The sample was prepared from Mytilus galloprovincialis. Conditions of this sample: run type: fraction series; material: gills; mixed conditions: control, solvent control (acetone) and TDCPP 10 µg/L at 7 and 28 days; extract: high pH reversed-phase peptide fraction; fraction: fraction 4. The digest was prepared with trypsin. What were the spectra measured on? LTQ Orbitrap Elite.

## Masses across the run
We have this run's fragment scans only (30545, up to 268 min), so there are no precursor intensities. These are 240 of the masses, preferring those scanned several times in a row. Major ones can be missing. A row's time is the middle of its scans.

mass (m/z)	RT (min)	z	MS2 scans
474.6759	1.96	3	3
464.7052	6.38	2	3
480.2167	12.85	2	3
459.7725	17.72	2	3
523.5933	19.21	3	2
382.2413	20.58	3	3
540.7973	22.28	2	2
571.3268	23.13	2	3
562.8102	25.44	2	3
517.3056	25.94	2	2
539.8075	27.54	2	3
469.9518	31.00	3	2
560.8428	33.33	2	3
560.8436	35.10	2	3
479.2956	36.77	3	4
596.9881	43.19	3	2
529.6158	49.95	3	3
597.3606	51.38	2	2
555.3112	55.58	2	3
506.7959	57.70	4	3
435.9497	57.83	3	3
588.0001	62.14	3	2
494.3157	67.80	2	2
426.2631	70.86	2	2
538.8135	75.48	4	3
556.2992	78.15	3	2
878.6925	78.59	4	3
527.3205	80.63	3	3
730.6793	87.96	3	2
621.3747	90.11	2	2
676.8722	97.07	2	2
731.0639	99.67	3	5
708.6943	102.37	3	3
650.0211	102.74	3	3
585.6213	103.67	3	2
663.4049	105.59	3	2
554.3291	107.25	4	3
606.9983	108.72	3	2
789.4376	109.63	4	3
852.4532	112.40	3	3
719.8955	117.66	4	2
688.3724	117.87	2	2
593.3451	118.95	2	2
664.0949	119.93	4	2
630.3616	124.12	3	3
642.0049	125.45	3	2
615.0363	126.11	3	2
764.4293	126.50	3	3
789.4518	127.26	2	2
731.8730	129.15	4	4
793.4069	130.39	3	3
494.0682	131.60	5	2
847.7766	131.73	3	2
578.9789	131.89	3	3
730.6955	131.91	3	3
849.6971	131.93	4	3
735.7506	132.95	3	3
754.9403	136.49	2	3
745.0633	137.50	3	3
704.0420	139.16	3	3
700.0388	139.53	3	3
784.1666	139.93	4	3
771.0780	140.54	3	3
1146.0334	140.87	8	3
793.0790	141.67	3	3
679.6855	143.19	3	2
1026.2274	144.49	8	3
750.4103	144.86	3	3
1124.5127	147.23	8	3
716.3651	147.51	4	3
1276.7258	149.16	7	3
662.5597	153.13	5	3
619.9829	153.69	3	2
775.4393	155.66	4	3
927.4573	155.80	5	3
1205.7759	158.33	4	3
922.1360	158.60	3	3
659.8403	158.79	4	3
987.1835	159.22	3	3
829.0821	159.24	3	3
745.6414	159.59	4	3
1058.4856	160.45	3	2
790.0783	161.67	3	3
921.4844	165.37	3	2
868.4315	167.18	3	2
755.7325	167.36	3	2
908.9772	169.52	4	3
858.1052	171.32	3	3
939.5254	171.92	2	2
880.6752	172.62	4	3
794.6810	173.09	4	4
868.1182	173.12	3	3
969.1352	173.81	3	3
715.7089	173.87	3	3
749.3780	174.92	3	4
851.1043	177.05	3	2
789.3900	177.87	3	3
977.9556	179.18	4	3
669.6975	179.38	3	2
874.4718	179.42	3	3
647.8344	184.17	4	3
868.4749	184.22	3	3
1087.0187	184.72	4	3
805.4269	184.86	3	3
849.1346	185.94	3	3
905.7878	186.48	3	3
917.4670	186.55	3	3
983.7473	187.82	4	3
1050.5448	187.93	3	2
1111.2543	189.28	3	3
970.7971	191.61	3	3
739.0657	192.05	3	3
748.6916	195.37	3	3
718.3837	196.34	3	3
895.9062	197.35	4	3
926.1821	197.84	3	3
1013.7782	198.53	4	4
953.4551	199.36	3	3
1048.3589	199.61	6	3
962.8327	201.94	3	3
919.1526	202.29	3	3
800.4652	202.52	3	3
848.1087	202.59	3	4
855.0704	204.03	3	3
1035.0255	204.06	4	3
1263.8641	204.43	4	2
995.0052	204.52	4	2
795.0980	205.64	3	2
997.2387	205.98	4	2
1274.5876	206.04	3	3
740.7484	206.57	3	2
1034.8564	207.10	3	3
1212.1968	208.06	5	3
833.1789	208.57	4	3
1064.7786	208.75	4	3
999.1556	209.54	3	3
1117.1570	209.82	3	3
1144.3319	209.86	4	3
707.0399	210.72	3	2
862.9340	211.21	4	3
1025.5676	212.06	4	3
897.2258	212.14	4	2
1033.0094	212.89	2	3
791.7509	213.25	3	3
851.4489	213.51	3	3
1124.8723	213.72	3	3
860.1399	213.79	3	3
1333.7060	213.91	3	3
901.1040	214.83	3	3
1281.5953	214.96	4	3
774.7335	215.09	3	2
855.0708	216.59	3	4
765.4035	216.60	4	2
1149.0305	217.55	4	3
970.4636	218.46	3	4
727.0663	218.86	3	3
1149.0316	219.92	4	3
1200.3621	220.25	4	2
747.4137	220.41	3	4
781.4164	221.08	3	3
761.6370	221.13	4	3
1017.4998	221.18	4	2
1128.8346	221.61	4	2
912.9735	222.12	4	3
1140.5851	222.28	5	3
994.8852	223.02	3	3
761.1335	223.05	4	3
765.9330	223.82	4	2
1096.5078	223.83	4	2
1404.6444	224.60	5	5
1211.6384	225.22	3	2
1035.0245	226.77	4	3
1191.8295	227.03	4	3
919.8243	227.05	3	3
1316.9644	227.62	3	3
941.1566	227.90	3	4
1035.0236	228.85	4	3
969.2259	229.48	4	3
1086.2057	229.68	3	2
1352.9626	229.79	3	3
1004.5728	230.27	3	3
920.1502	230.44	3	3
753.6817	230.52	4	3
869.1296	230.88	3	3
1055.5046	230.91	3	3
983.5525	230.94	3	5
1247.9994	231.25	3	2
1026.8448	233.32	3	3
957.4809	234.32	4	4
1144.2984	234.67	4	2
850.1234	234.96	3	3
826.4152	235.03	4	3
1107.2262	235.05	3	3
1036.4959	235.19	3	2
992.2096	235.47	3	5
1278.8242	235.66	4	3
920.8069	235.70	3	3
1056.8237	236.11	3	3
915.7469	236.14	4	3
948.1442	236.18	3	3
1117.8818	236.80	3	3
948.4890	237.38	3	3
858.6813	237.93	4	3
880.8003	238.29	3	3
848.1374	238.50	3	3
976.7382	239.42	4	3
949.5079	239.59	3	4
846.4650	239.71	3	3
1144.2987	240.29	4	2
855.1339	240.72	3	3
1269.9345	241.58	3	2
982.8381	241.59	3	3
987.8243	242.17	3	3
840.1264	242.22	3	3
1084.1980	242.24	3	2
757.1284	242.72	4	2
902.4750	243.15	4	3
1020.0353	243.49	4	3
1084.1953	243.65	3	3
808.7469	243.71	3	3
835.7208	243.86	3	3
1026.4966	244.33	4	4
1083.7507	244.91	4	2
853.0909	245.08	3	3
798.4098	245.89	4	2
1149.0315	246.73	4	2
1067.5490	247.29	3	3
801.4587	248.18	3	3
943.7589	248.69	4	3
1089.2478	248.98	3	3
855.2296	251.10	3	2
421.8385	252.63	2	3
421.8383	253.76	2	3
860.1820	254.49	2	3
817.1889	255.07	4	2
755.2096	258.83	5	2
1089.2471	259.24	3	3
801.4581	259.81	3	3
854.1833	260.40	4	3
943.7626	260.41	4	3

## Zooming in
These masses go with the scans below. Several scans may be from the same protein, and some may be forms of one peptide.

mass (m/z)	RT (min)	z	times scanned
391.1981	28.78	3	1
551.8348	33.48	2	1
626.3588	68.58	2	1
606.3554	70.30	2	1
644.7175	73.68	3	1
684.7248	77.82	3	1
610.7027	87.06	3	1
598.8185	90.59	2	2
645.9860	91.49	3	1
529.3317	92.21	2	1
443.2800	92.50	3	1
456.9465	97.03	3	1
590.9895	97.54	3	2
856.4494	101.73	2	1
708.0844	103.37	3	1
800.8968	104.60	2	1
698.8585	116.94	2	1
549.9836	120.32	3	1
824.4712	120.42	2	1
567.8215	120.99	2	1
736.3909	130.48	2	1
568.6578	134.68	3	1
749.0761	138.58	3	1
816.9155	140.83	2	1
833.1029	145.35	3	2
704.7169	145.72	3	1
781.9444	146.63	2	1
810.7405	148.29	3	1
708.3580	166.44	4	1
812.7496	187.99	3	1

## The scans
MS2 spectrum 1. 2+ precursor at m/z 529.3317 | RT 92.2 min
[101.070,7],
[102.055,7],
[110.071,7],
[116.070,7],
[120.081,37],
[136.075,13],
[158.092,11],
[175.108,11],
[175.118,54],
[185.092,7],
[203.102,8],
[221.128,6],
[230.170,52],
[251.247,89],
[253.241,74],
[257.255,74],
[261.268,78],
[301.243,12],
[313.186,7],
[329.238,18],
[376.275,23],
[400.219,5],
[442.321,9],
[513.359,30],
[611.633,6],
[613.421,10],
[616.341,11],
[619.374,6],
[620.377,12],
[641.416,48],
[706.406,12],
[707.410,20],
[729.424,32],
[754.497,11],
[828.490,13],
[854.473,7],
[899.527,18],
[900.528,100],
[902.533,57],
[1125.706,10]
Leading candidate: (tmt)-VIAQLER
ID confidence: very strong
From: VWFA domain-containing protein (MGAL_10B079265, A0A8B6FVB6)
Peak annotations: [(101.070, "imm Q"), (102.055, "imm E"), (158.092, "y1-17"), (175.118, "y1"), (230.170, "whole tag"), (301.243, "a1"), (313.186, "int IAQ"), (329.238, "b1"), (400.219, "y3-17"), (442.321, "b2"), (513.359, "b3"), (613.421, "a4"), (616.341, "y5"), (641.416, "b4"), (729.424, "y6"), (754.497, "b5")]

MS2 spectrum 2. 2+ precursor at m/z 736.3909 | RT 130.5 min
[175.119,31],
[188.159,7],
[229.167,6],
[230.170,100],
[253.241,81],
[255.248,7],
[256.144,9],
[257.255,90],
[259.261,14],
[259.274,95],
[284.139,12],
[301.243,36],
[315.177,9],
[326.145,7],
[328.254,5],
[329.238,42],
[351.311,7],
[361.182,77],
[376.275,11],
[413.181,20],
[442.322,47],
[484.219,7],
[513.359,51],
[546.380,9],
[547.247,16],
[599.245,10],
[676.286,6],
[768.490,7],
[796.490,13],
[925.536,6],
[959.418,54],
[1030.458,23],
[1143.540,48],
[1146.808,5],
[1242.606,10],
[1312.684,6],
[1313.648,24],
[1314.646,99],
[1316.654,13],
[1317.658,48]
Leading candidate: (tmt)-VLAPWEADGER
ID confidence: very strong
From: VWFA domain-containing protein (MGAL_10B079265, A0A8B6FVB6)
Peak annotations: [(175.119, "y1"), (230.170, "whole tag"), (301.243, "a1"), (329.238, "b1"), (361.182, "y3"), (413.181, "int PWE"), (442.322, "b2"), (484.219, "int APWE"), (513.359, "b3"), (547.247, "y5"), (599.245, "int PWEAD"), (676.286, "y6"), (768.490, "a5"), (796.490, "b5"), (925.536, "b6"), (959.418, "y8"), (1030.458, "y9"), (1143.540, "y10")]

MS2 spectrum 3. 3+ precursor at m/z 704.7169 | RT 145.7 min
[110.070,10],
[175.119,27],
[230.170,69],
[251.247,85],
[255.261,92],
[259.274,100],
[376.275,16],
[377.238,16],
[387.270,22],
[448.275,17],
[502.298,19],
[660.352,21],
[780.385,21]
Leading candidate: (tmt)-FAPDSLK(tmt)N(deam)YDDVIR
ID confidence: strong
From: Deleted in lung and esophageal cancer protein 1 (MGAL_10B017190, A0A8B6CZ47)
Peak annotations: [(175.119, "y1"), (230.170, "whole tag"), (377.238, "b1"), (387.270, "y3"), (448.275, "b2"), (502.298, "y4"), (660.352, "b4"), (780.385, "y6")]

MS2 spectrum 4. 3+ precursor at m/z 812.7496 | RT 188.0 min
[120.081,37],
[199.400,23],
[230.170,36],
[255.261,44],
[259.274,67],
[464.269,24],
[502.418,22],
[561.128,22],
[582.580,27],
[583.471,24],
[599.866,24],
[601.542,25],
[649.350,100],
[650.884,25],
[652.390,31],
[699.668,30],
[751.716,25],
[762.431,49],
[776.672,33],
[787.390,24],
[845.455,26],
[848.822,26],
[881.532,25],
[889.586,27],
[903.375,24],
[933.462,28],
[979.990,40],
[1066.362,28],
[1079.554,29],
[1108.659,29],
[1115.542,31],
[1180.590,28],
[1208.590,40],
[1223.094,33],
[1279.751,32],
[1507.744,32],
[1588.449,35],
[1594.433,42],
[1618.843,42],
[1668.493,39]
Leading candidate: (tmt)-SFANITTDEISFNDFEK(tmt)
ID confidence: very strong
From: Switch-associated protein 70 (MGAL_10B036835, A0A8B6D610)
Peak annotations: [(120.081, "imm F"), (230.170, "whole tag"), (464.269, "b2"), (649.350, "b4"), (652.390, "y3"), (762.431, "b5"), (787.390, "y11^2"), (1079.554, "b8"), (1115.542, "y7"), (1208.590, "b9")]

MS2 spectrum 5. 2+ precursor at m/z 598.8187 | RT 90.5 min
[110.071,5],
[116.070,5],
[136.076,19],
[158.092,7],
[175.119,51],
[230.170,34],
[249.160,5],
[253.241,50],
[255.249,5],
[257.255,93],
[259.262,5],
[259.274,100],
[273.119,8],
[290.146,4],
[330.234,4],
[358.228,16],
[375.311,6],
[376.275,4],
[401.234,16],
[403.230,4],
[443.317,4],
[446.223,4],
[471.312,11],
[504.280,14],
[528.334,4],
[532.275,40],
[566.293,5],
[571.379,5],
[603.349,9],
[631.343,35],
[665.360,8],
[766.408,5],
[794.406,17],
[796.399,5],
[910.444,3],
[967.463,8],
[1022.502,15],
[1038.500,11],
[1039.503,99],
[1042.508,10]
Leading candidate: (tmt)-GNMVYLDR
ID confidence: very strong
From: Uncharacterized protein (MGAL_10B025309, A0A8B6GM70)
Peak annotations: [(136.076, "imm Y"), (158.092, "y1-17"), (175.119, "y1"), (230.170, "whole tag"), (273.119, "y2-17"), (290.146, "y2"), (401.234, "b2"), (403.230, "y3"), (504.280, "a3"), (532.275, "b3"), (566.293, "y4"), (603.349, "a4"), (631.343, "b4"), (665.360, "y5"), (766.408, "a5"), (794.406, "b5"), (796.399, "y6"), (910.444, "y7")]

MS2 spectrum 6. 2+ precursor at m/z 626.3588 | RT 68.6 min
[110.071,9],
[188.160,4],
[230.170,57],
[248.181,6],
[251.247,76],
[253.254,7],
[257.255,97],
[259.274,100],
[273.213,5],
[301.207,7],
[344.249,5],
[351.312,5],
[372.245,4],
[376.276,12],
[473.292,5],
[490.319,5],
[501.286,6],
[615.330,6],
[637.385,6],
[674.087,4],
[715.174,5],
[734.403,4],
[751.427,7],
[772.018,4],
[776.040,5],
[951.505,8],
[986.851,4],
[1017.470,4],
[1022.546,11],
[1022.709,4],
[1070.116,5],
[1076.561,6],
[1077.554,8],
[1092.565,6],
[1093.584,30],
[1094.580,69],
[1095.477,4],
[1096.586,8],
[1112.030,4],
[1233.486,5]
Leading candidate: (tmt)-AAENFNK(tmt)
ID confidence: strong
From: 5'-3' exoribonuclease 1 (MGAL_10B011686, A0A8B6FU85)
Peak annotations: [(230.170, "whole tag"), (273.213, "a1"), (301.207, "b1"), (344.249, "a2"), (372.245, "b2"), (376.276, "y1"), (473.292, "a3"), (490.319, "y2"), (501.286, "b3"), (615.330, "b4"), (637.385, "y3"), (734.403, "y4-17"), (751.427, "y4"), (951.505, "y6")]

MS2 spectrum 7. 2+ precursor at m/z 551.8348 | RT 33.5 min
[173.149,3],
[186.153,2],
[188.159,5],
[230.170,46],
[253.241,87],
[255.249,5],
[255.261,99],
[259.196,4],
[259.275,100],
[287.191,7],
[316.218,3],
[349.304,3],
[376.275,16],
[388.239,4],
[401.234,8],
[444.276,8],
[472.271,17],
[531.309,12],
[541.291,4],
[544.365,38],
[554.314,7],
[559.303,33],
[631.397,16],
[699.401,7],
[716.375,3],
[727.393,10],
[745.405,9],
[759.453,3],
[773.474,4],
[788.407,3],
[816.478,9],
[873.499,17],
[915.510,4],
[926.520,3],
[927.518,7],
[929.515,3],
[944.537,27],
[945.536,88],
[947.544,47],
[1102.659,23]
Leading candidate: (tmt)-GGGASPAK(tmt)
ID confidence: very strong
From: High mobility group protein B1 (MGAL_10B077304, A0A8B6H1K1)
Peak annotations: [(230.170, "whole tag"), (259.196, "a1"), (287.191, "b1"), (316.218, "a2"), (376.275, "y1"), (401.234, "b3"), (444.276, "a4"), (472.271, "b4"), (531.309, "a5"), (541.291, "b5-18"), (544.365, "y3"), (559.303, "b5"), (631.397, "y4"), (699.401, "a7"), (727.393, "b7"), (759.453, "y6"), (816.478, "y7"), (1102.659, "prec")]

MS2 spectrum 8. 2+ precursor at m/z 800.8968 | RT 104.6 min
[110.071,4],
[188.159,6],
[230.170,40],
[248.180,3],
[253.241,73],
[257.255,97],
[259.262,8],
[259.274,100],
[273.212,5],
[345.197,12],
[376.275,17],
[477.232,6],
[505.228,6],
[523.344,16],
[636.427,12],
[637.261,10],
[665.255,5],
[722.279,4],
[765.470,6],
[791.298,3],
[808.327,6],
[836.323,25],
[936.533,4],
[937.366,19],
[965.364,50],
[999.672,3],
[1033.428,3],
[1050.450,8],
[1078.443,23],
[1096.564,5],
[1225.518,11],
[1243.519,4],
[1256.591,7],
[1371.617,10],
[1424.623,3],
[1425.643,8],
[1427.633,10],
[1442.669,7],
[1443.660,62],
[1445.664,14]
Leading candidate: (tmt)-DC(cam)C(cam)GNELFK(tmt)
ID confidence: very strong
From: CD164 antigen (MGAL_10B018942, A0A8B6H0I2)
Peak annotations: [(230.170, "whole tag"), (345.197, "b1"), (376.275, "y1"), (477.232, "a2"), (505.228, "b2"), (523.344, "y2"), (636.427, "y3"), (637.261, "a3"), (665.255, "b3"), (722.279, "b4"), (765.470, "y4"), (808.327, "a5"), (836.323, "b5"), (936.533, "y6"), (937.366, "a6"), (965.364, "b6"), (1050.450, "a7"), (1078.443, "b7"), (1096.564, "y7"), (1225.518, "b8"), (1256.591, "y8")]

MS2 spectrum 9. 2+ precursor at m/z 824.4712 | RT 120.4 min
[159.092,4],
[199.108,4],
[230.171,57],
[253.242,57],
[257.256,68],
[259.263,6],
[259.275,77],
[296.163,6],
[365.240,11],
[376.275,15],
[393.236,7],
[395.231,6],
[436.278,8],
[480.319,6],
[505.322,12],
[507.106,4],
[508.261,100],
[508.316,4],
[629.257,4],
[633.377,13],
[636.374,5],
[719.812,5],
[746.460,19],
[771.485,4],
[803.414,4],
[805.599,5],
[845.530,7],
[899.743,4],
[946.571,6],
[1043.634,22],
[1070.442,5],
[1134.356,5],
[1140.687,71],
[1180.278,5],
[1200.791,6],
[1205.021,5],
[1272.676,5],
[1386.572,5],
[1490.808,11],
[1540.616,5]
Leading candidate: (tmt)-YDPPTVLQEK(tmt)
ID confidence: very strong
From: TOM1-like protein 2 (MGAL_10B092367A, A0A8B6GRI0)
Peak annotations: [(199.108, "int PT"), (230.171, "whole tag"), (296.163, "int PPT"), (365.240, "a1"), (376.275, "y1"), (393.236, "b1"), (395.231, "int PPTV"), (505.322, "y2"), (508.261, "b2"), (508.316, "int PPTVL"), (633.377, "y3"), (636.374, "int PPTVLQ"), (746.460, "y4"), (803.414, "b5"), (845.530, "y5"), (946.571, "y6"), (1043.634, "y7"), (1140.687, "y8"), (1272.676, "b9")]

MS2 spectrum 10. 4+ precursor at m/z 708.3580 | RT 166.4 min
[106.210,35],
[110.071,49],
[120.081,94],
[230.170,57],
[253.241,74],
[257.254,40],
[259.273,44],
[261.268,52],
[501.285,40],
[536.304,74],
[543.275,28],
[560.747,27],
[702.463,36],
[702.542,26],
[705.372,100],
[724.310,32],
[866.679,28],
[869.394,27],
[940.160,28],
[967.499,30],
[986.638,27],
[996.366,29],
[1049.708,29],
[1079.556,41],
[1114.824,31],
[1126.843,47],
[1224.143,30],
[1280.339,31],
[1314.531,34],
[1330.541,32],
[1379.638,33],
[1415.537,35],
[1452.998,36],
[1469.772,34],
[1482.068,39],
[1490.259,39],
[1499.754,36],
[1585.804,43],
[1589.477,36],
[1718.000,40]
Leading candidate: no reliable match

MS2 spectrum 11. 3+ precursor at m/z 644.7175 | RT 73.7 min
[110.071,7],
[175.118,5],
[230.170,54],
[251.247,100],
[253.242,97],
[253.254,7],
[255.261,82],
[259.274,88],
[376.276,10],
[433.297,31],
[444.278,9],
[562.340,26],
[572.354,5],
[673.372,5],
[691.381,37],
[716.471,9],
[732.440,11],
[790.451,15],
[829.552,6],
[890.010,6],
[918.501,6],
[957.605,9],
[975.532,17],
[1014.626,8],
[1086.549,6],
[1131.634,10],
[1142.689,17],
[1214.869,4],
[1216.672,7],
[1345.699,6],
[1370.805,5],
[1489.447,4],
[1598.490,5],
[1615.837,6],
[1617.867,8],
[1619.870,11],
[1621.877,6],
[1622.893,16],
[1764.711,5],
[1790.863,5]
Leading candidate: (tmt)-K(tmt)ELQGQVEEGK(tmt)
ID confidence: very strong
From: Peroxin-19 (MGAL_10B046529, A0A8B6H8H9)
Peak annotations: [(230.170, "whole tag"), (376.276, "y1"), (433.297, "y2"), (562.340, "y3"), (673.372, "y4-18"), (691.381, "y4"), (716.471, "b2"), (790.451, "y5"), (829.552, "b3"), (918.501, "y6"), (957.605, "b4"), (975.532, "y7"), (1014.626, "b5"), (1086.549, "y8-17"), (1142.689, "b6"), (1216.672, "y9"), (1370.805, "b8")]

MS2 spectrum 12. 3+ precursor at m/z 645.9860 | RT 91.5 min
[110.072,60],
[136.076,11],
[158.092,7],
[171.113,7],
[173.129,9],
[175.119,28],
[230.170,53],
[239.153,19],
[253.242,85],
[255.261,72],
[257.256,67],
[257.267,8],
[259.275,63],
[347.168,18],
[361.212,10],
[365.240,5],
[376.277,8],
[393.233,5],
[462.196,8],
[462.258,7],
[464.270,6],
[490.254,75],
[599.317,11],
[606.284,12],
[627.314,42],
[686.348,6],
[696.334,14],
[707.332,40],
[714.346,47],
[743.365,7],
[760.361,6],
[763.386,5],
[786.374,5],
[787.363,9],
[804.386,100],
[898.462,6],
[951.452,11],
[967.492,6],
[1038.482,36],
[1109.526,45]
Leading candidate: (tmt)-MEHSIASFPTDNTTR
ID confidence: very strong
From: Tripartite motif-containing protein 2/3 (MGAL_10B011758, A0A8B6E6E7)
Peak annotations: [(110.072, "imm H"), (158.092, "y1-17"), (175.119, "y1"), (230.170, "whole tag"), (361.212, "b1"), (462.258, "a2"), (490.254, "b2"), (599.317, "a3"), (606.284, "y5"), (627.314, "b3"), (686.348, "a4"), (696.334, "b4-18"), (707.332, "y6"), (714.346, "b4"), (786.374, "y7-18"), (787.363, "y7-17"), (804.386, "y7"), (898.462, "b6"), (951.452, "y8"), (967.492, "b7-18"), (1038.482, "y9"), (1109.526, "y10")]

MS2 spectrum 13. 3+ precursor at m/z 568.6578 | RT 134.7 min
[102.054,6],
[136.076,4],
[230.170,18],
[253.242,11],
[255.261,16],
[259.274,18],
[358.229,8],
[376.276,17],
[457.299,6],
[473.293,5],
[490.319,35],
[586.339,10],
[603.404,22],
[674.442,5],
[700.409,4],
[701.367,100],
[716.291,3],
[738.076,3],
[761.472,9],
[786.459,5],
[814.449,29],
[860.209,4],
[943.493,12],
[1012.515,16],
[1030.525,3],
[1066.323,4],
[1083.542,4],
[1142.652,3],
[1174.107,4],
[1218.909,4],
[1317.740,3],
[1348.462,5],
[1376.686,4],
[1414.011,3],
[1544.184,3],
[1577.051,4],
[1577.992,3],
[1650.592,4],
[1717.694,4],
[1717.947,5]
Leading candidate: (tmt)-QVEDIESALNK(tmt)
ID confidence: very strong
From: Switch-associated protein 70 (MGAL_10B036835, A0A8B6D610)
Peak annotations: [(102.054, "imm E"), (230.170, "whole tag"), (358.229, "b1"), (376.276, "y1"), (457.299, "b2"), (473.293, "y2-17"), (490.319, "y2"), (586.339, "b3"), (603.404, "y3"), (674.442, "y4"), (701.367, "b4"), (761.472, "y5"), (786.459, "a5"), (814.449, "b5"), (943.493, "b6"), (1012.515, "b7-18"), (1030.525, "b7")]

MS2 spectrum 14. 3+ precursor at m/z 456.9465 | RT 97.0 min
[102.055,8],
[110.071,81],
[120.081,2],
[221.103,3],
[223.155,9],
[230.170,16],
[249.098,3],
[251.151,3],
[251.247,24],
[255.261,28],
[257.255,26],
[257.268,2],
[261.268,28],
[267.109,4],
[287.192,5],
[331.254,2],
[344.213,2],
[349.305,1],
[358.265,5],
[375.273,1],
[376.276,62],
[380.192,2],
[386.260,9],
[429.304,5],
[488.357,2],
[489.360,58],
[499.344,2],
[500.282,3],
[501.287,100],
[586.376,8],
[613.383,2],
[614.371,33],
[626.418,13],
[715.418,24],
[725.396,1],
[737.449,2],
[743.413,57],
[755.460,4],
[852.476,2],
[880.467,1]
Leading candidate: (tmt)-GVDLEHIK(tmt)
ID confidence: very strong
From: Aspartate--tRNA ligase, cytoplasmic (MGAL_10B051379, A0A8B6CBE7)
Peak annotations: [(102.055, "imm E"), (110.071, "imm H"), (223.155, "int HI-28"), (230.170, "whole tag"), (249.098, "int EH-18"), (251.151, "int HI"), (267.109, "int EH"), (287.192, "b1"), (358.265, "a2"), (376.276, "y1"), (380.192, "int LEH"), (386.260, "b2"), (489.360, "y2"), (501.287, "b3"), (586.376, "a4"), (614.371, "b4"), (626.418, "y3"), (715.418, "a5"), (725.396, "b5-18"), (737.449, "y4-18"), (743.413, "b5"), (755.460, "y4"), (852.476, "a6"), (880.467, "b6")]

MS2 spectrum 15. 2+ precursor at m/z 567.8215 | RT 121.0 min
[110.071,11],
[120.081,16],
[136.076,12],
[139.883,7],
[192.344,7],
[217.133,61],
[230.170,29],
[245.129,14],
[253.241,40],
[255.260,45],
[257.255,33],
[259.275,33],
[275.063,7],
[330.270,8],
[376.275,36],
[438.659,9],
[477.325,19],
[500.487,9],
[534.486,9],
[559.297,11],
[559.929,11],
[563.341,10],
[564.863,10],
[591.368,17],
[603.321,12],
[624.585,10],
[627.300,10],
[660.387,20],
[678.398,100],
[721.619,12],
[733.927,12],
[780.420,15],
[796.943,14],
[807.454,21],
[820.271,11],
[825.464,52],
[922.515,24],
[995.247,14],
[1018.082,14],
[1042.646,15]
Leading candidate: (ac)-AVPFSNTK(tmt)
ID confidence: very strong
From: Peroxin-19 (MGAL_10B046529, A0A8B6H8H9)
Peak annotations: [(120.081, "imm F"), (230.170, "whole tag"), (376.275, "y1"), (477.325, "y2"), (559.297, "prec-17^2"), (591.368, "y3"), (660.387, "y4-18"), (678.398, "y4"), (807.454, "y5-18"), (825.464, "y5"), (922.515, "y6")]

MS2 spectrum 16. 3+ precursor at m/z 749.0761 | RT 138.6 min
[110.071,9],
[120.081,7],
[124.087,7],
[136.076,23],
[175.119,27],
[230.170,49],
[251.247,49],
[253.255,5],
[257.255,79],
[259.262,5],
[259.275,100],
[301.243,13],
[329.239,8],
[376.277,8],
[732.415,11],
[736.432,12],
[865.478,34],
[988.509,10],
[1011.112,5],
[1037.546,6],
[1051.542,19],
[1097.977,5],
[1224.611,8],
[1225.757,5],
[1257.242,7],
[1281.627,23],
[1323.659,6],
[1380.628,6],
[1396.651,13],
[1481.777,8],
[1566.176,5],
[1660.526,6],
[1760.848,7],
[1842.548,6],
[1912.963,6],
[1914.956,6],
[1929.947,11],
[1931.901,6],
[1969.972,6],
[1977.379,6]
Leading candidate: (tmt)-VYK(tmt)DTEADELATYIR
ID confidence: very strong
From: Switch-associated protein 70 (MGAL_10B036835, A0A8B6D610)
Peak annotations: [(136.076, "imm Y"), (175.119, "y1"), (230.170, "whole tag"), (301.243, "a1"), (329.239, "b1"), (736.432, "y6"), (865.478, "y7"), (1051.542, "y9"), (1281.627, "y11"), (1396.651, "y12")]

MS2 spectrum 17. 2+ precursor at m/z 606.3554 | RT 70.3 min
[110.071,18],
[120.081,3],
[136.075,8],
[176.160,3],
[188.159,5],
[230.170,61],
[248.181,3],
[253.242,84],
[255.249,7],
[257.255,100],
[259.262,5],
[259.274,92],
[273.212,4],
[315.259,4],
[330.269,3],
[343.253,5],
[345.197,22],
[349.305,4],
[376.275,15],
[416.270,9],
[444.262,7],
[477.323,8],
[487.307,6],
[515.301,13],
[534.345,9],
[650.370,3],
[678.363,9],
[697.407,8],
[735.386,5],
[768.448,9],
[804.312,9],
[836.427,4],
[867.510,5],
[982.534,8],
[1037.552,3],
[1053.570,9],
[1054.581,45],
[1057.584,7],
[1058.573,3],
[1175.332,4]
Leading candidate: (tmt)-DVAYGTK(tmt)
ID confidence: very strong
From: Protein fantom (MGAL_10B072550, A0A8B6C3X4)
Peak annotations: [(136.075, "imm Y"), (230.170, "whole tag"), (345.197, "b1"), (376.275, "y1"), (416.270, "a2"), (444.262, "b2"), (477.323, "y2"), (487.307, "a3"), (515.301, "b3"), (534.345, "y3"), (650.370, "a4"), (678.363, "b4"), (697.407, "y4"), (735.386, "b5"), (768.448, "y5"), (836.427, "b6"), (867.510, "y6")]

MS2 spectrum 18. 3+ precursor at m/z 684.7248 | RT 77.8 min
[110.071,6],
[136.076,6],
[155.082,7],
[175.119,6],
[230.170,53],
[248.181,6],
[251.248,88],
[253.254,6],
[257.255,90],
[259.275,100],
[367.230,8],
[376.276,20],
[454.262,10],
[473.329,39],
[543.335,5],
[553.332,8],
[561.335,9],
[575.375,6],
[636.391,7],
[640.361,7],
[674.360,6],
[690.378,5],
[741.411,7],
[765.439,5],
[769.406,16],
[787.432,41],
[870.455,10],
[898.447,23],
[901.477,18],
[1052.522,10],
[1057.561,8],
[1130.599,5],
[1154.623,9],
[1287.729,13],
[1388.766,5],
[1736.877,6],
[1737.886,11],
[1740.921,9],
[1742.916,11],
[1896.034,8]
Leading candidate: (tmt)-EK(tmt)LQSQDEYPK(tmt)
ID confidence: strong
From: VWFA domain-containing protein (MGAL_10B079265, A0A8B6FVB6)
Peak annotations: [(136.076, "imm Y"), (230.170, "whole tag"), (376.276, "y1"), (473.329, "y2"), (636.391, "y3"), (765.439, "y4"), (1287.729, "b7")]
Probable second peptide in the scan: (tmt)-HSVSEEPGVNPETIATR, charge 3, m/z 684.69; its peaks: y1 175.119, b2 454.262, b3 553.332, y5 561.335, b4 640.361, y6 690.378, b5 769.406, y7 787.432, b6 898.447, y8 901.477, b8 1052.522, y10 1057.561, y11 1154.623

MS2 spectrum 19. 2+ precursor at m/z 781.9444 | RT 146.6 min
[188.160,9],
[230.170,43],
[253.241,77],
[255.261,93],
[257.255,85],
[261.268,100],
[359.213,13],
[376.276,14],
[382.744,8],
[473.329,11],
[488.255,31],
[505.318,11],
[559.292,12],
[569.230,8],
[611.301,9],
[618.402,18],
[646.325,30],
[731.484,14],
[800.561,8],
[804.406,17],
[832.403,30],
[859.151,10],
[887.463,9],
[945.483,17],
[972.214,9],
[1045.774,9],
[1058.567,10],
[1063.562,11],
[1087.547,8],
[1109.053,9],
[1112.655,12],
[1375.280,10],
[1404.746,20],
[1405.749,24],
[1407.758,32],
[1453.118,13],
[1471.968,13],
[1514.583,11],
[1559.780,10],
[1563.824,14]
Leading candidate: (tmt)-EEASWLLEK(tmt)
ID confidence: very strong
From: Switch-associated protein 70 (MGAL_10B036835, A0A8B6D610)
Peak annotations: [(230.170, "whole tag"), (359.213, "b1"), (376.276, "y1"), (488.255, "b2"), (505.318, "y2"), (559.292, "b3"), (618.402, "y3"), (646.325, "b4"), (731.484, "y4"), (804.406, "a5"), (832.403, "b5"), (945.483, "b6"), (1058.567, "b7")]

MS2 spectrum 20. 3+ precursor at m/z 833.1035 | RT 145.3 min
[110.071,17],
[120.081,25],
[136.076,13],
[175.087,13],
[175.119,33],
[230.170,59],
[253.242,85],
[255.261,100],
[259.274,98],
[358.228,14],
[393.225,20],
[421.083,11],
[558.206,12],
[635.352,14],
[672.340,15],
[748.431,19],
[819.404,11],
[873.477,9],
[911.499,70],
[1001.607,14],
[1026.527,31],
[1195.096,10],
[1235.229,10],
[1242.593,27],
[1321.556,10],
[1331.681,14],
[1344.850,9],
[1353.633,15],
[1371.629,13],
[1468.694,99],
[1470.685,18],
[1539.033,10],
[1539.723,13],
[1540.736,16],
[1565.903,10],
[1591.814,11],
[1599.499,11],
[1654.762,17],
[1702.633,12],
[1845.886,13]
Leading candidate: (tmt)-QK(tmt)ENAPETDDYLLEAFR
ID confidence: very strong
From: Calmodulin (MGAL_10B060266, A0A8B6C2H4)
Peak annotations: [(120.081, "imm F"), (136.076, "imm Y"), (175.119, "y1"), (230.170, "whole tag"), (358.228, "b1"), (393.225, "y3"), (558.206, "int PETDD"), (635.352, "y5"), (748.431, "y6"), (911.499, "y7"), (1026.527, "y8"), (1242.593, "y10"), (1353.633, "y11-18"), (1371.629, "y11"), (1468.694, "y12"), (1539.723, "y13"), (1540.736, "y13 isotope")]

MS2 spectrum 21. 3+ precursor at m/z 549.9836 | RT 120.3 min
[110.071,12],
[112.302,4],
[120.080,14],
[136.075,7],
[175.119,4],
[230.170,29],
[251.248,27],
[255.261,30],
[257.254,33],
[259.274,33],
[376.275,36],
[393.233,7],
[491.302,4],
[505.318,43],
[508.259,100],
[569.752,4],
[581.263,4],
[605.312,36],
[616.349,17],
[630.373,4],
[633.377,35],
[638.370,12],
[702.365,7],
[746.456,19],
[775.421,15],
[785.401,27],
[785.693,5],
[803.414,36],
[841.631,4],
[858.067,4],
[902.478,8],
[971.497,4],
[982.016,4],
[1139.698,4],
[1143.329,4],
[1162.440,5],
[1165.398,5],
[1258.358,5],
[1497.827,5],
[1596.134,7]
The same neutral mass as scan 9, at another charge and at about the same time. Recurring here: that scan's b1, b2, b5, y1, y2, y3 and y4.
Leading candidate: (tmt)-YDPPTVLQEK(tmt)
ID confidence: very strong
From: TOM1-like protein 2 (MGAL_10B092367A, A0A8B6GRI0)
Peak annotations: [(136.075, "imm Y"), (230.170, "whole tag"), (376.275, "y1"), (393.233, "b1"), (505.318, "y2"), (508.259, "b2"), (605.312, "b3"), (616.349, "y3-17"), (633.377, "y3"), (702.365, "b4"), (746.456, "y4"), (775.421, "a5"), (785.401, "b5-18"), (803.414, "b5"), (902.478, "b6")]

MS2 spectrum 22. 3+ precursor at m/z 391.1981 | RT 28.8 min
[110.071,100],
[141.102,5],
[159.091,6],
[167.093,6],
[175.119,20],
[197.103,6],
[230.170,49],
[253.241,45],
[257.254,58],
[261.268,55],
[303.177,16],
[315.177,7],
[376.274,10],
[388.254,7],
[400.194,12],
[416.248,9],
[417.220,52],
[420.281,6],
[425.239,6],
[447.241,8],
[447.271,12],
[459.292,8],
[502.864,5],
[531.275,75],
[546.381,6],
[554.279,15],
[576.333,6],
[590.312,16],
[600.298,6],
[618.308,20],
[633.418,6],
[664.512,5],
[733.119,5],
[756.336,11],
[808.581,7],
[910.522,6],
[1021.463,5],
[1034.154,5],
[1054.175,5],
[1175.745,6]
Leading candidate: (tmt)-WDSHNQR
ID confidence: very strong
From: VWFA domain-containing protein (MGAL_10B079265, A0A8B6FVB6)
Peak annotations: [(110.071, "imm H"), (159.091, "imm W"), (175.119, "y1"), (230.170, "whole tag"), (303.177, "y2"), (388.254, "a1"), (400.194, "y3-17"), (416.248, "b1"), (417.220, "y3"), (531.275, "b2"), (554.279, "y4"), (590.312, "a3"), (600.298, "b3-18"), (618.308, "b3"), (756.336, "y6")]

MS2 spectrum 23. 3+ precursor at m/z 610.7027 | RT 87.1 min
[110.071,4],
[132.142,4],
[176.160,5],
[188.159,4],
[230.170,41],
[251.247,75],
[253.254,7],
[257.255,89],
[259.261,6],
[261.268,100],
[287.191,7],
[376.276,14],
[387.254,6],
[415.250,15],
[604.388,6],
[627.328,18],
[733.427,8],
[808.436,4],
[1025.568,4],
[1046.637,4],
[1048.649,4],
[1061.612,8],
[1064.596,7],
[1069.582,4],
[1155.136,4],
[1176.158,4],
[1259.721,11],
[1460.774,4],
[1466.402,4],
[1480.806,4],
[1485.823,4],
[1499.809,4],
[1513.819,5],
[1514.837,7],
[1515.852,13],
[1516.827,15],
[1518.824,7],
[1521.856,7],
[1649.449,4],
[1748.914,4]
Leading candidate: (tmt)-GQPDLK(tmt)EVEK(tmt)
ID confidence: strong
From: TOM1-like protein 2 (MGAL_10B092367A, A0A8B6GRI0)
Peak annotations: [(230.170, "whole tag"), (287.191, "b1"), (376.276, "y1"), (387.254, "a2"), (415.250, "b2"), (604.388, "y3"), (627.328, "b4"), (733.427, "y4")]

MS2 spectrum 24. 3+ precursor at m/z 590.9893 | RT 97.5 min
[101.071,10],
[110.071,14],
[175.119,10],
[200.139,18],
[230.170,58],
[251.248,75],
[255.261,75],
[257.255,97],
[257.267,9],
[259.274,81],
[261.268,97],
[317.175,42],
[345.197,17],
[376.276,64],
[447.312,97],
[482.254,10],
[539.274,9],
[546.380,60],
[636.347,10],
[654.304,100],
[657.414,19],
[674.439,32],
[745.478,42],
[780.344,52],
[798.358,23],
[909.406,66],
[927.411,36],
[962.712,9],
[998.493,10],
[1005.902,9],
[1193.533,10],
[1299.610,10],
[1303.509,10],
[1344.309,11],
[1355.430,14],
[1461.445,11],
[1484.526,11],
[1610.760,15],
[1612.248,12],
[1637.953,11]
Leading candidate: (tmt)-DHGDWSVAQVAK(tmt)
ID confidence: very strong
From: High mobility group protein B1 (MGAL_10B077304, A0A8B6H1K1)
Peak annotations: [(101.071, "imm Q"), (110.071, "imm H"), (230.170, "whole tag"), (345.197, "b1"), (376.276, "y1"), (447.312, "y2"), (482.254, "b2"), (539.274, "b3"), (546.380, "y3"), (636.347, "y10-18^2"), (654.304, "b4"), (657.414, "y4-17"), (674.439, "y4"), (745.478, "y5"), (909.406, "b6-18"), (927.411, "b6")]

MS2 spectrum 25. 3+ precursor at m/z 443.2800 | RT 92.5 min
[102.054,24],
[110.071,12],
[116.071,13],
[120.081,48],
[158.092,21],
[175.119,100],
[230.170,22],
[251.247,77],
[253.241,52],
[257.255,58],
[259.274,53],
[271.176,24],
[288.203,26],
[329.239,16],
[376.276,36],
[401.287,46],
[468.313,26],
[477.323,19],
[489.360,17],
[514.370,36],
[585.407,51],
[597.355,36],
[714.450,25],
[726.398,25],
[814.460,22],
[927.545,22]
Leading candidate: (tmt)-VREEALLLR
ID confidence: very strong
From: VWFA domain-containing protein (MGAL_10B079265, A0A8B6FVB6)
Peak annotations: [(102.054, "imm E"), (158.092, "y1-17"), (175.119, "y1"), (230.170, "whole tag"), (271.176, "y2-17"), (288.203, "y2"), (329.239, "b1"), (401.287, "y3"), (468.313, "b2-17"), (514.370, "y4"), (585.407, "y5"), (597.355, "b3-17"), (714.450, "y6"), (726.398, "b4-17"), (814.460, "b5"), (927.545, "b6")]

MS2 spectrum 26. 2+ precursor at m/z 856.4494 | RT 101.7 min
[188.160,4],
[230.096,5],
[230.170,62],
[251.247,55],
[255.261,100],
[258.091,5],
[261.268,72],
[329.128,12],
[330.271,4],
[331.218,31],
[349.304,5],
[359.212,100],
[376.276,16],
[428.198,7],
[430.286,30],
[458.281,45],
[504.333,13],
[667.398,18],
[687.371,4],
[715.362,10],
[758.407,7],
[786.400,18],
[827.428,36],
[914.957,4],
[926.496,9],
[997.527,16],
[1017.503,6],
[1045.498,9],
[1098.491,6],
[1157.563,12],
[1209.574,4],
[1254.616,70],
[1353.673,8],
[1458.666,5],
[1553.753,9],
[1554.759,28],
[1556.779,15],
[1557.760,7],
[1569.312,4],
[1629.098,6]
Leading candidate: (tmt)-EVPC(cam)AVC(cam)YQK(tmt)
ID confidence: very strong
From: Short-chain collagen C4-like (MGAL_10B066471, A0A8B6GUH0)
Peak annotations: [(230.096, "int PC(cam)-28"), (230.170, "whole tag"), (258.091, "int PC(cam)"), (329.128, "int PC(cam)A"), (331.218, "a1"), (359.212, "b1"), (376.276, "y1"), (428.198, "int VPC(cam)A"), (430.286, "a2"), (458.281, "b2"), (504.333, "y2"), (667.398, "y3"), (687.371, "a4"), (715.362, "b4"), (758.407, "a5"), (786.400, "b5"), (827.428, "y4"), (926.496, "y5"), (997.527, "y6"), (1017.503, "a7"), (1045.498, "b7"), (1157.563, "y7"), (1254.616, "y8"), (1353.673, "y9")]

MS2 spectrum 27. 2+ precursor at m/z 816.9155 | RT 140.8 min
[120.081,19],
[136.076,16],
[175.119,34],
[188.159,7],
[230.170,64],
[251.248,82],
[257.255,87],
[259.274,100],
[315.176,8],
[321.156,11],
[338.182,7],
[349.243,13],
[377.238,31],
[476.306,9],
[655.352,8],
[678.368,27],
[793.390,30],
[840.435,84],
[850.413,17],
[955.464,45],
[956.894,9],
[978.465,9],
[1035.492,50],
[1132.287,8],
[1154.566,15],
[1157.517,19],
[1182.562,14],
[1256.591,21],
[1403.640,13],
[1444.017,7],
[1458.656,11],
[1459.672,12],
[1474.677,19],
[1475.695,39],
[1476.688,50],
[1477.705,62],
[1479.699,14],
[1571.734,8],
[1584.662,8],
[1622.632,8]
Leading candidate: (tmt)-FVSDDGQGFIYR
ID confidence: very strong
From: Sulfotransferase domain-containing protein (MGAL_10B054533, A0A8B6GPR0)
Peak annotations: [(120.081, "imm F"), (136.076, "imm Y"), (175.119, "y1"), (230.170, "whole tag"), (321.156, "y2-17"), (338.182, "y2"), (349.243, "a1"), (377.238, "b1"), (476.306, "b2"), (655.352, "y5"), (678.368, "b4"), (793.390, "b5"), (840.435, "y7"), (850.413, "b6"), (955.464, "y8"), (978.465, "b7"), (1035.492, "b8"), (1154.566, "a9"), (1157.517, "y10"), (1182.562, "b9"), (1256.591, "y11")]

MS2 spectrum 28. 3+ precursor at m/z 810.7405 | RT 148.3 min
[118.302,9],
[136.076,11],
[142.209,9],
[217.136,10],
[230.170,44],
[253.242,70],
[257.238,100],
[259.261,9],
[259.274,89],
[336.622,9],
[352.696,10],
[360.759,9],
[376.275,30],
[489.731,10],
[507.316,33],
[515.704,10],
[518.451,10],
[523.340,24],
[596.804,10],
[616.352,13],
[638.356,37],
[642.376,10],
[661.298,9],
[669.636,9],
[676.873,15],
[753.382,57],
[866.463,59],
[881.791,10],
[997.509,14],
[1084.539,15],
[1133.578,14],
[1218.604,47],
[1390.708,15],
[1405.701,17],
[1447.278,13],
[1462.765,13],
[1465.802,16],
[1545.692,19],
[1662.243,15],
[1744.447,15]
Leading candidate: (tmt)-RDSVLSESDQSMLDMMK(tmt)
ID confidence: very strong
From: Short-chain collagen C4-like (MGAL_10B066471, A0A8B6GUH0)
Peak annotations: [(230.170, "whole tag"), (376.275, "y1"), (507.316, "y2"), (638.356, "y3"), (753.382, "y4"), (866.463, "y5"), (997.509, "y6"), (1084.539, "y7"), (1218.604, "b9")]

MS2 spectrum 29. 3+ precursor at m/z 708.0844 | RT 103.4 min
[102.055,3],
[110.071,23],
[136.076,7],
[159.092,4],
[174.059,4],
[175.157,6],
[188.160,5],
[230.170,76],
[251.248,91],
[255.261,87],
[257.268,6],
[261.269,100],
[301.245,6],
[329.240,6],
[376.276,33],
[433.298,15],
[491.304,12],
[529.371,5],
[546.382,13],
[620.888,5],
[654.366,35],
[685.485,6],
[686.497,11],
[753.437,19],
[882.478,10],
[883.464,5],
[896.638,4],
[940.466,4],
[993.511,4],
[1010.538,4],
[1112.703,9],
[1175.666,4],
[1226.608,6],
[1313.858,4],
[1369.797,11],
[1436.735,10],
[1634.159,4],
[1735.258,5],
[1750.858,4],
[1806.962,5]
Leading candidate: (tmt)-VK(tmt)PLSEQEVYDK(tmt)
ID confidence: very strong
From: UBC core domain-containing protein (MGAL_10B037495, A0A8B6EK71)
Peak annotations: [(102.055, "imm E"), (136.076, "imm Y"), (230.170, "whole tag"), (301.245, "a1"), (329.240, "b1"), (376.276, "y1"), (491.304, "y2"), (620.888, "b7^2"), (654.366, "y3"), (686.497, "b2"), (753.437, "y4"), (882.478, "y5"), (896.638, "b4"), (993.511, "y6-17"), (1010.538, "y6"), (1112.703, "b6"), (1226.608, "y8"), (1369.797, "b8"), (1436.735, "y10")]

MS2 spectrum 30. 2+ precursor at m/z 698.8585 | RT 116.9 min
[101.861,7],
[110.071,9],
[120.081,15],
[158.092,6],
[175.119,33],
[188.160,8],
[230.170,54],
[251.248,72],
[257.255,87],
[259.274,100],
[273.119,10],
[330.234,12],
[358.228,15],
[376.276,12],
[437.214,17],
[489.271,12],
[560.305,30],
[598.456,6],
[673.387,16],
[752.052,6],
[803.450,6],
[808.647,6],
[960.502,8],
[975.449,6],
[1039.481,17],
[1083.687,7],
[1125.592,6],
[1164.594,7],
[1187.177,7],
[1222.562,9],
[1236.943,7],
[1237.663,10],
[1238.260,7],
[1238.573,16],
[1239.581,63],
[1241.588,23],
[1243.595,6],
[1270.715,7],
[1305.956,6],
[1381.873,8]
Leading candidate: (tmt)-QMAITADFDR
ID confidence: very strong
From: Aspartate--tRNA ligase, cytoplasmic (MGAL_10B051379, A0A8B6CBE7)
Peak annotations: [(120.081, "imm F"), (158.092, "y1-17"), (175.119, "y1"), (230.170, "whole tag"), (273.119, "y2-17"), (330.234, "a1"), (358.228, "b1"), (437.214, "y3"), (489.271, "b2"), (560.305, "b3"), (673.387, "b4"), (960.502, "b7"), (1039.481, "y9")]

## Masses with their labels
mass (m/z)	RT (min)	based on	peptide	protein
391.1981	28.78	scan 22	(tmt)-WDSHNQR	VWFA domain-containing protein (A0A8B6FVB6)
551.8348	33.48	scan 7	(tmt)-GGGASPAK(tmt)	High mobility group protein B1 (A0A8B6H1K1)
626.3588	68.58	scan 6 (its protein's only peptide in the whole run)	(tmt)-AAENFNK(tmt)	5'-3' exoribonuclease 1 (A0A8B6FU85) (rests on one peptide)
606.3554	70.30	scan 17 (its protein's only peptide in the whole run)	(tmt)-DVAYGTK(tmt)	Protein fantom (A0A8B6C3X4) (rests on one peptide)
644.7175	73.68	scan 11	(tmt)-K(tmt)ELQGQVEEGK(tmt)	Peroxin-19 (A0A8B6H8H9)
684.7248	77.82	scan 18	(tmt)-EK(tmt)LQSQDEYPK(tmt)	VWFA domain-containing protein (A0A8B6FVB6)
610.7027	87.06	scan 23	(tmt)-GQPDLK(tmt)EVEK(tmt)	TOM1-like protein 2 (A0A8B6GRI0)
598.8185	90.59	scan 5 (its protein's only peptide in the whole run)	(tmt)-GNMVYLDR	Uncharacterized protein (A0A8B6GM70) (rests on one peptide)
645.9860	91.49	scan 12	(tmt)-MEHSIASFPTDNTTR	Tripartite motif-containing protein 2/3 (A0A8B6E6E7)
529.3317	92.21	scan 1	(tmt)-VIAQLER	VWFA domain-containing protein (A0A8B6FVB6)
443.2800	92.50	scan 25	(tmt)-VREEALLLR	VWFA domain-containing protein (A0A8B6FVB6)
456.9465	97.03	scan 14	(tmt)-GVDLEHIK(tmt)	Aspartate--tRNA ligase, cytoplasmic (A0A8B6CBE7)
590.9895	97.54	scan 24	(tmt)-DHGDWSVAQVAK(tmt)	High mobility group protein B1 (A0A8B6H1K1)
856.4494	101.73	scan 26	(tmt)-EVPC(cam)AVC(cam)YQK(tmt)	Short-chain collagen C4-like (A0A8B6GUH0)
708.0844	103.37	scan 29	(tmt)-VK(tmt)PLSEQEVYDK(tmt)	UBC core domain-containing protein (A0A8B6EK71)
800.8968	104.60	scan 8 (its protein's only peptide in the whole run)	(tmt)-DC(cam)C(cam)GNELFK(tmt)	CD164 antigen (A0A8B6H0I2) (rests on one peptide)
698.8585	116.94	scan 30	(tmt)-QMAITADFDR	Aspartate--tRNA ligase, cytoplasmic (A0A8B6CBE7)
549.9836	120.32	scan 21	(tmt)-YDPPTVLQEK(tmt)	TOM1-like protein 2 (A0A8B6GRI0)
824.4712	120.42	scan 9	(tmt)-YDPPTVLQEK(tmt)	TOM1-like protein 2 (A0A8B6GRI0)
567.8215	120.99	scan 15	(ac)-AVPFSNTK(tmt)	Peroxin-19 (A0A8B6H8H9)
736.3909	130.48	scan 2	(tmt)-VLAPWEADGER	VWFA domain-containing protein (A0A8B6FVB6)
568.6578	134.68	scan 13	(tmt)-QVEDIESALNK(tmt)	Switch-associated protein 70 (A0A8B6D610)
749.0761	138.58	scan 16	(tmt)-VYK(tmt)DTEADELATYIR	Switch-associated protein 70 (A0A8B6D610)
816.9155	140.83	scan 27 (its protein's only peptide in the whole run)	(tmt)-FVSDDGQGFIYR	Sulfotransferase domain-containing protein (A0A8B6GPR0) (rests on one peptide)
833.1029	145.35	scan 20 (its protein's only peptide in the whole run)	(tmt)-QK(tmt)ENAPETDDYLLEAFR	Calmodulin (A0A8B6C2H4) (rests on one peptide)
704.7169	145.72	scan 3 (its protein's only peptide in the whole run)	(tmt)-FAPDSLK(tmt)N(deam)YDDVIR	Deleted in lung and esophageal cancer protein 1 (A0A8B6CZ47) (rests on one peptide)
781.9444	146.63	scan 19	(tmt)-EEASWLLEK(tmt)	Switch-associated protein 70 (A0A8B6D610)
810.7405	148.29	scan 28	(tmt)-RDSVLSESDQSMLDMMK(tmt)	Short-chain collagen C4-like (A0A8B6GUH0)
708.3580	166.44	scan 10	unknown	-
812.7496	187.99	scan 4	(tmt)-SFANITTDEISFNDFEK(tmt)	Switch-associated protein 70 (A0A8B6D610)

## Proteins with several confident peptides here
- Scans 1, 2, 18, 22 and 25: 5 peptides of VWFA domain-containing protein (MGAL_10B079265, A0A8B6FVB6). These scans cover residues 381-391, 454-464, 590-598, 918-924 and 1009-1015 of its 1072 residues.
- Scans 4, 13, 16 and 19: 4 peptides of Switch-associated protein 70 (MGAL_10B036835, A0A8B6D610). These scans cover residues 129-137, 341-351, 516-532 and 568-582 of its 814 residues.
- Scans 7 and 24: 2 peptides of High mobility group protein B1 (MGAL_10B077304, A0A8B6H1K1). These scans cover residues 118-129 and 164-171 of its 205 residues.
- Scans 9, 21 and 23: 2 peptides of TOM1-like protein 2 (MGAL_10B092367A, A0A8B6GRI0). These scans cover residues 12-21 and 35-44 of its 425 residues.
- Scans 11 and 15: 2 peptides of Peroxin-19 (MGAL_10B046529, A0A8B6H8H9). These scans cover residues 2-9 and 378-388 of its 797 residues.
- Scans 14 and 30: 2 peptides of Aspartate--tRNA ligase, cytoplasmic (MGAL_10B051379, A0A8B6CBE7). These scans cover residues 152-161 and 343-350 of its 398 residues.
- Scans 26 and 28: 2 peptides of Short-chain collagen C4-like (MGAL_10B066471, A0A8B6GUH0). These scans cover residues 23-39 and 141-150 of its 238 residues.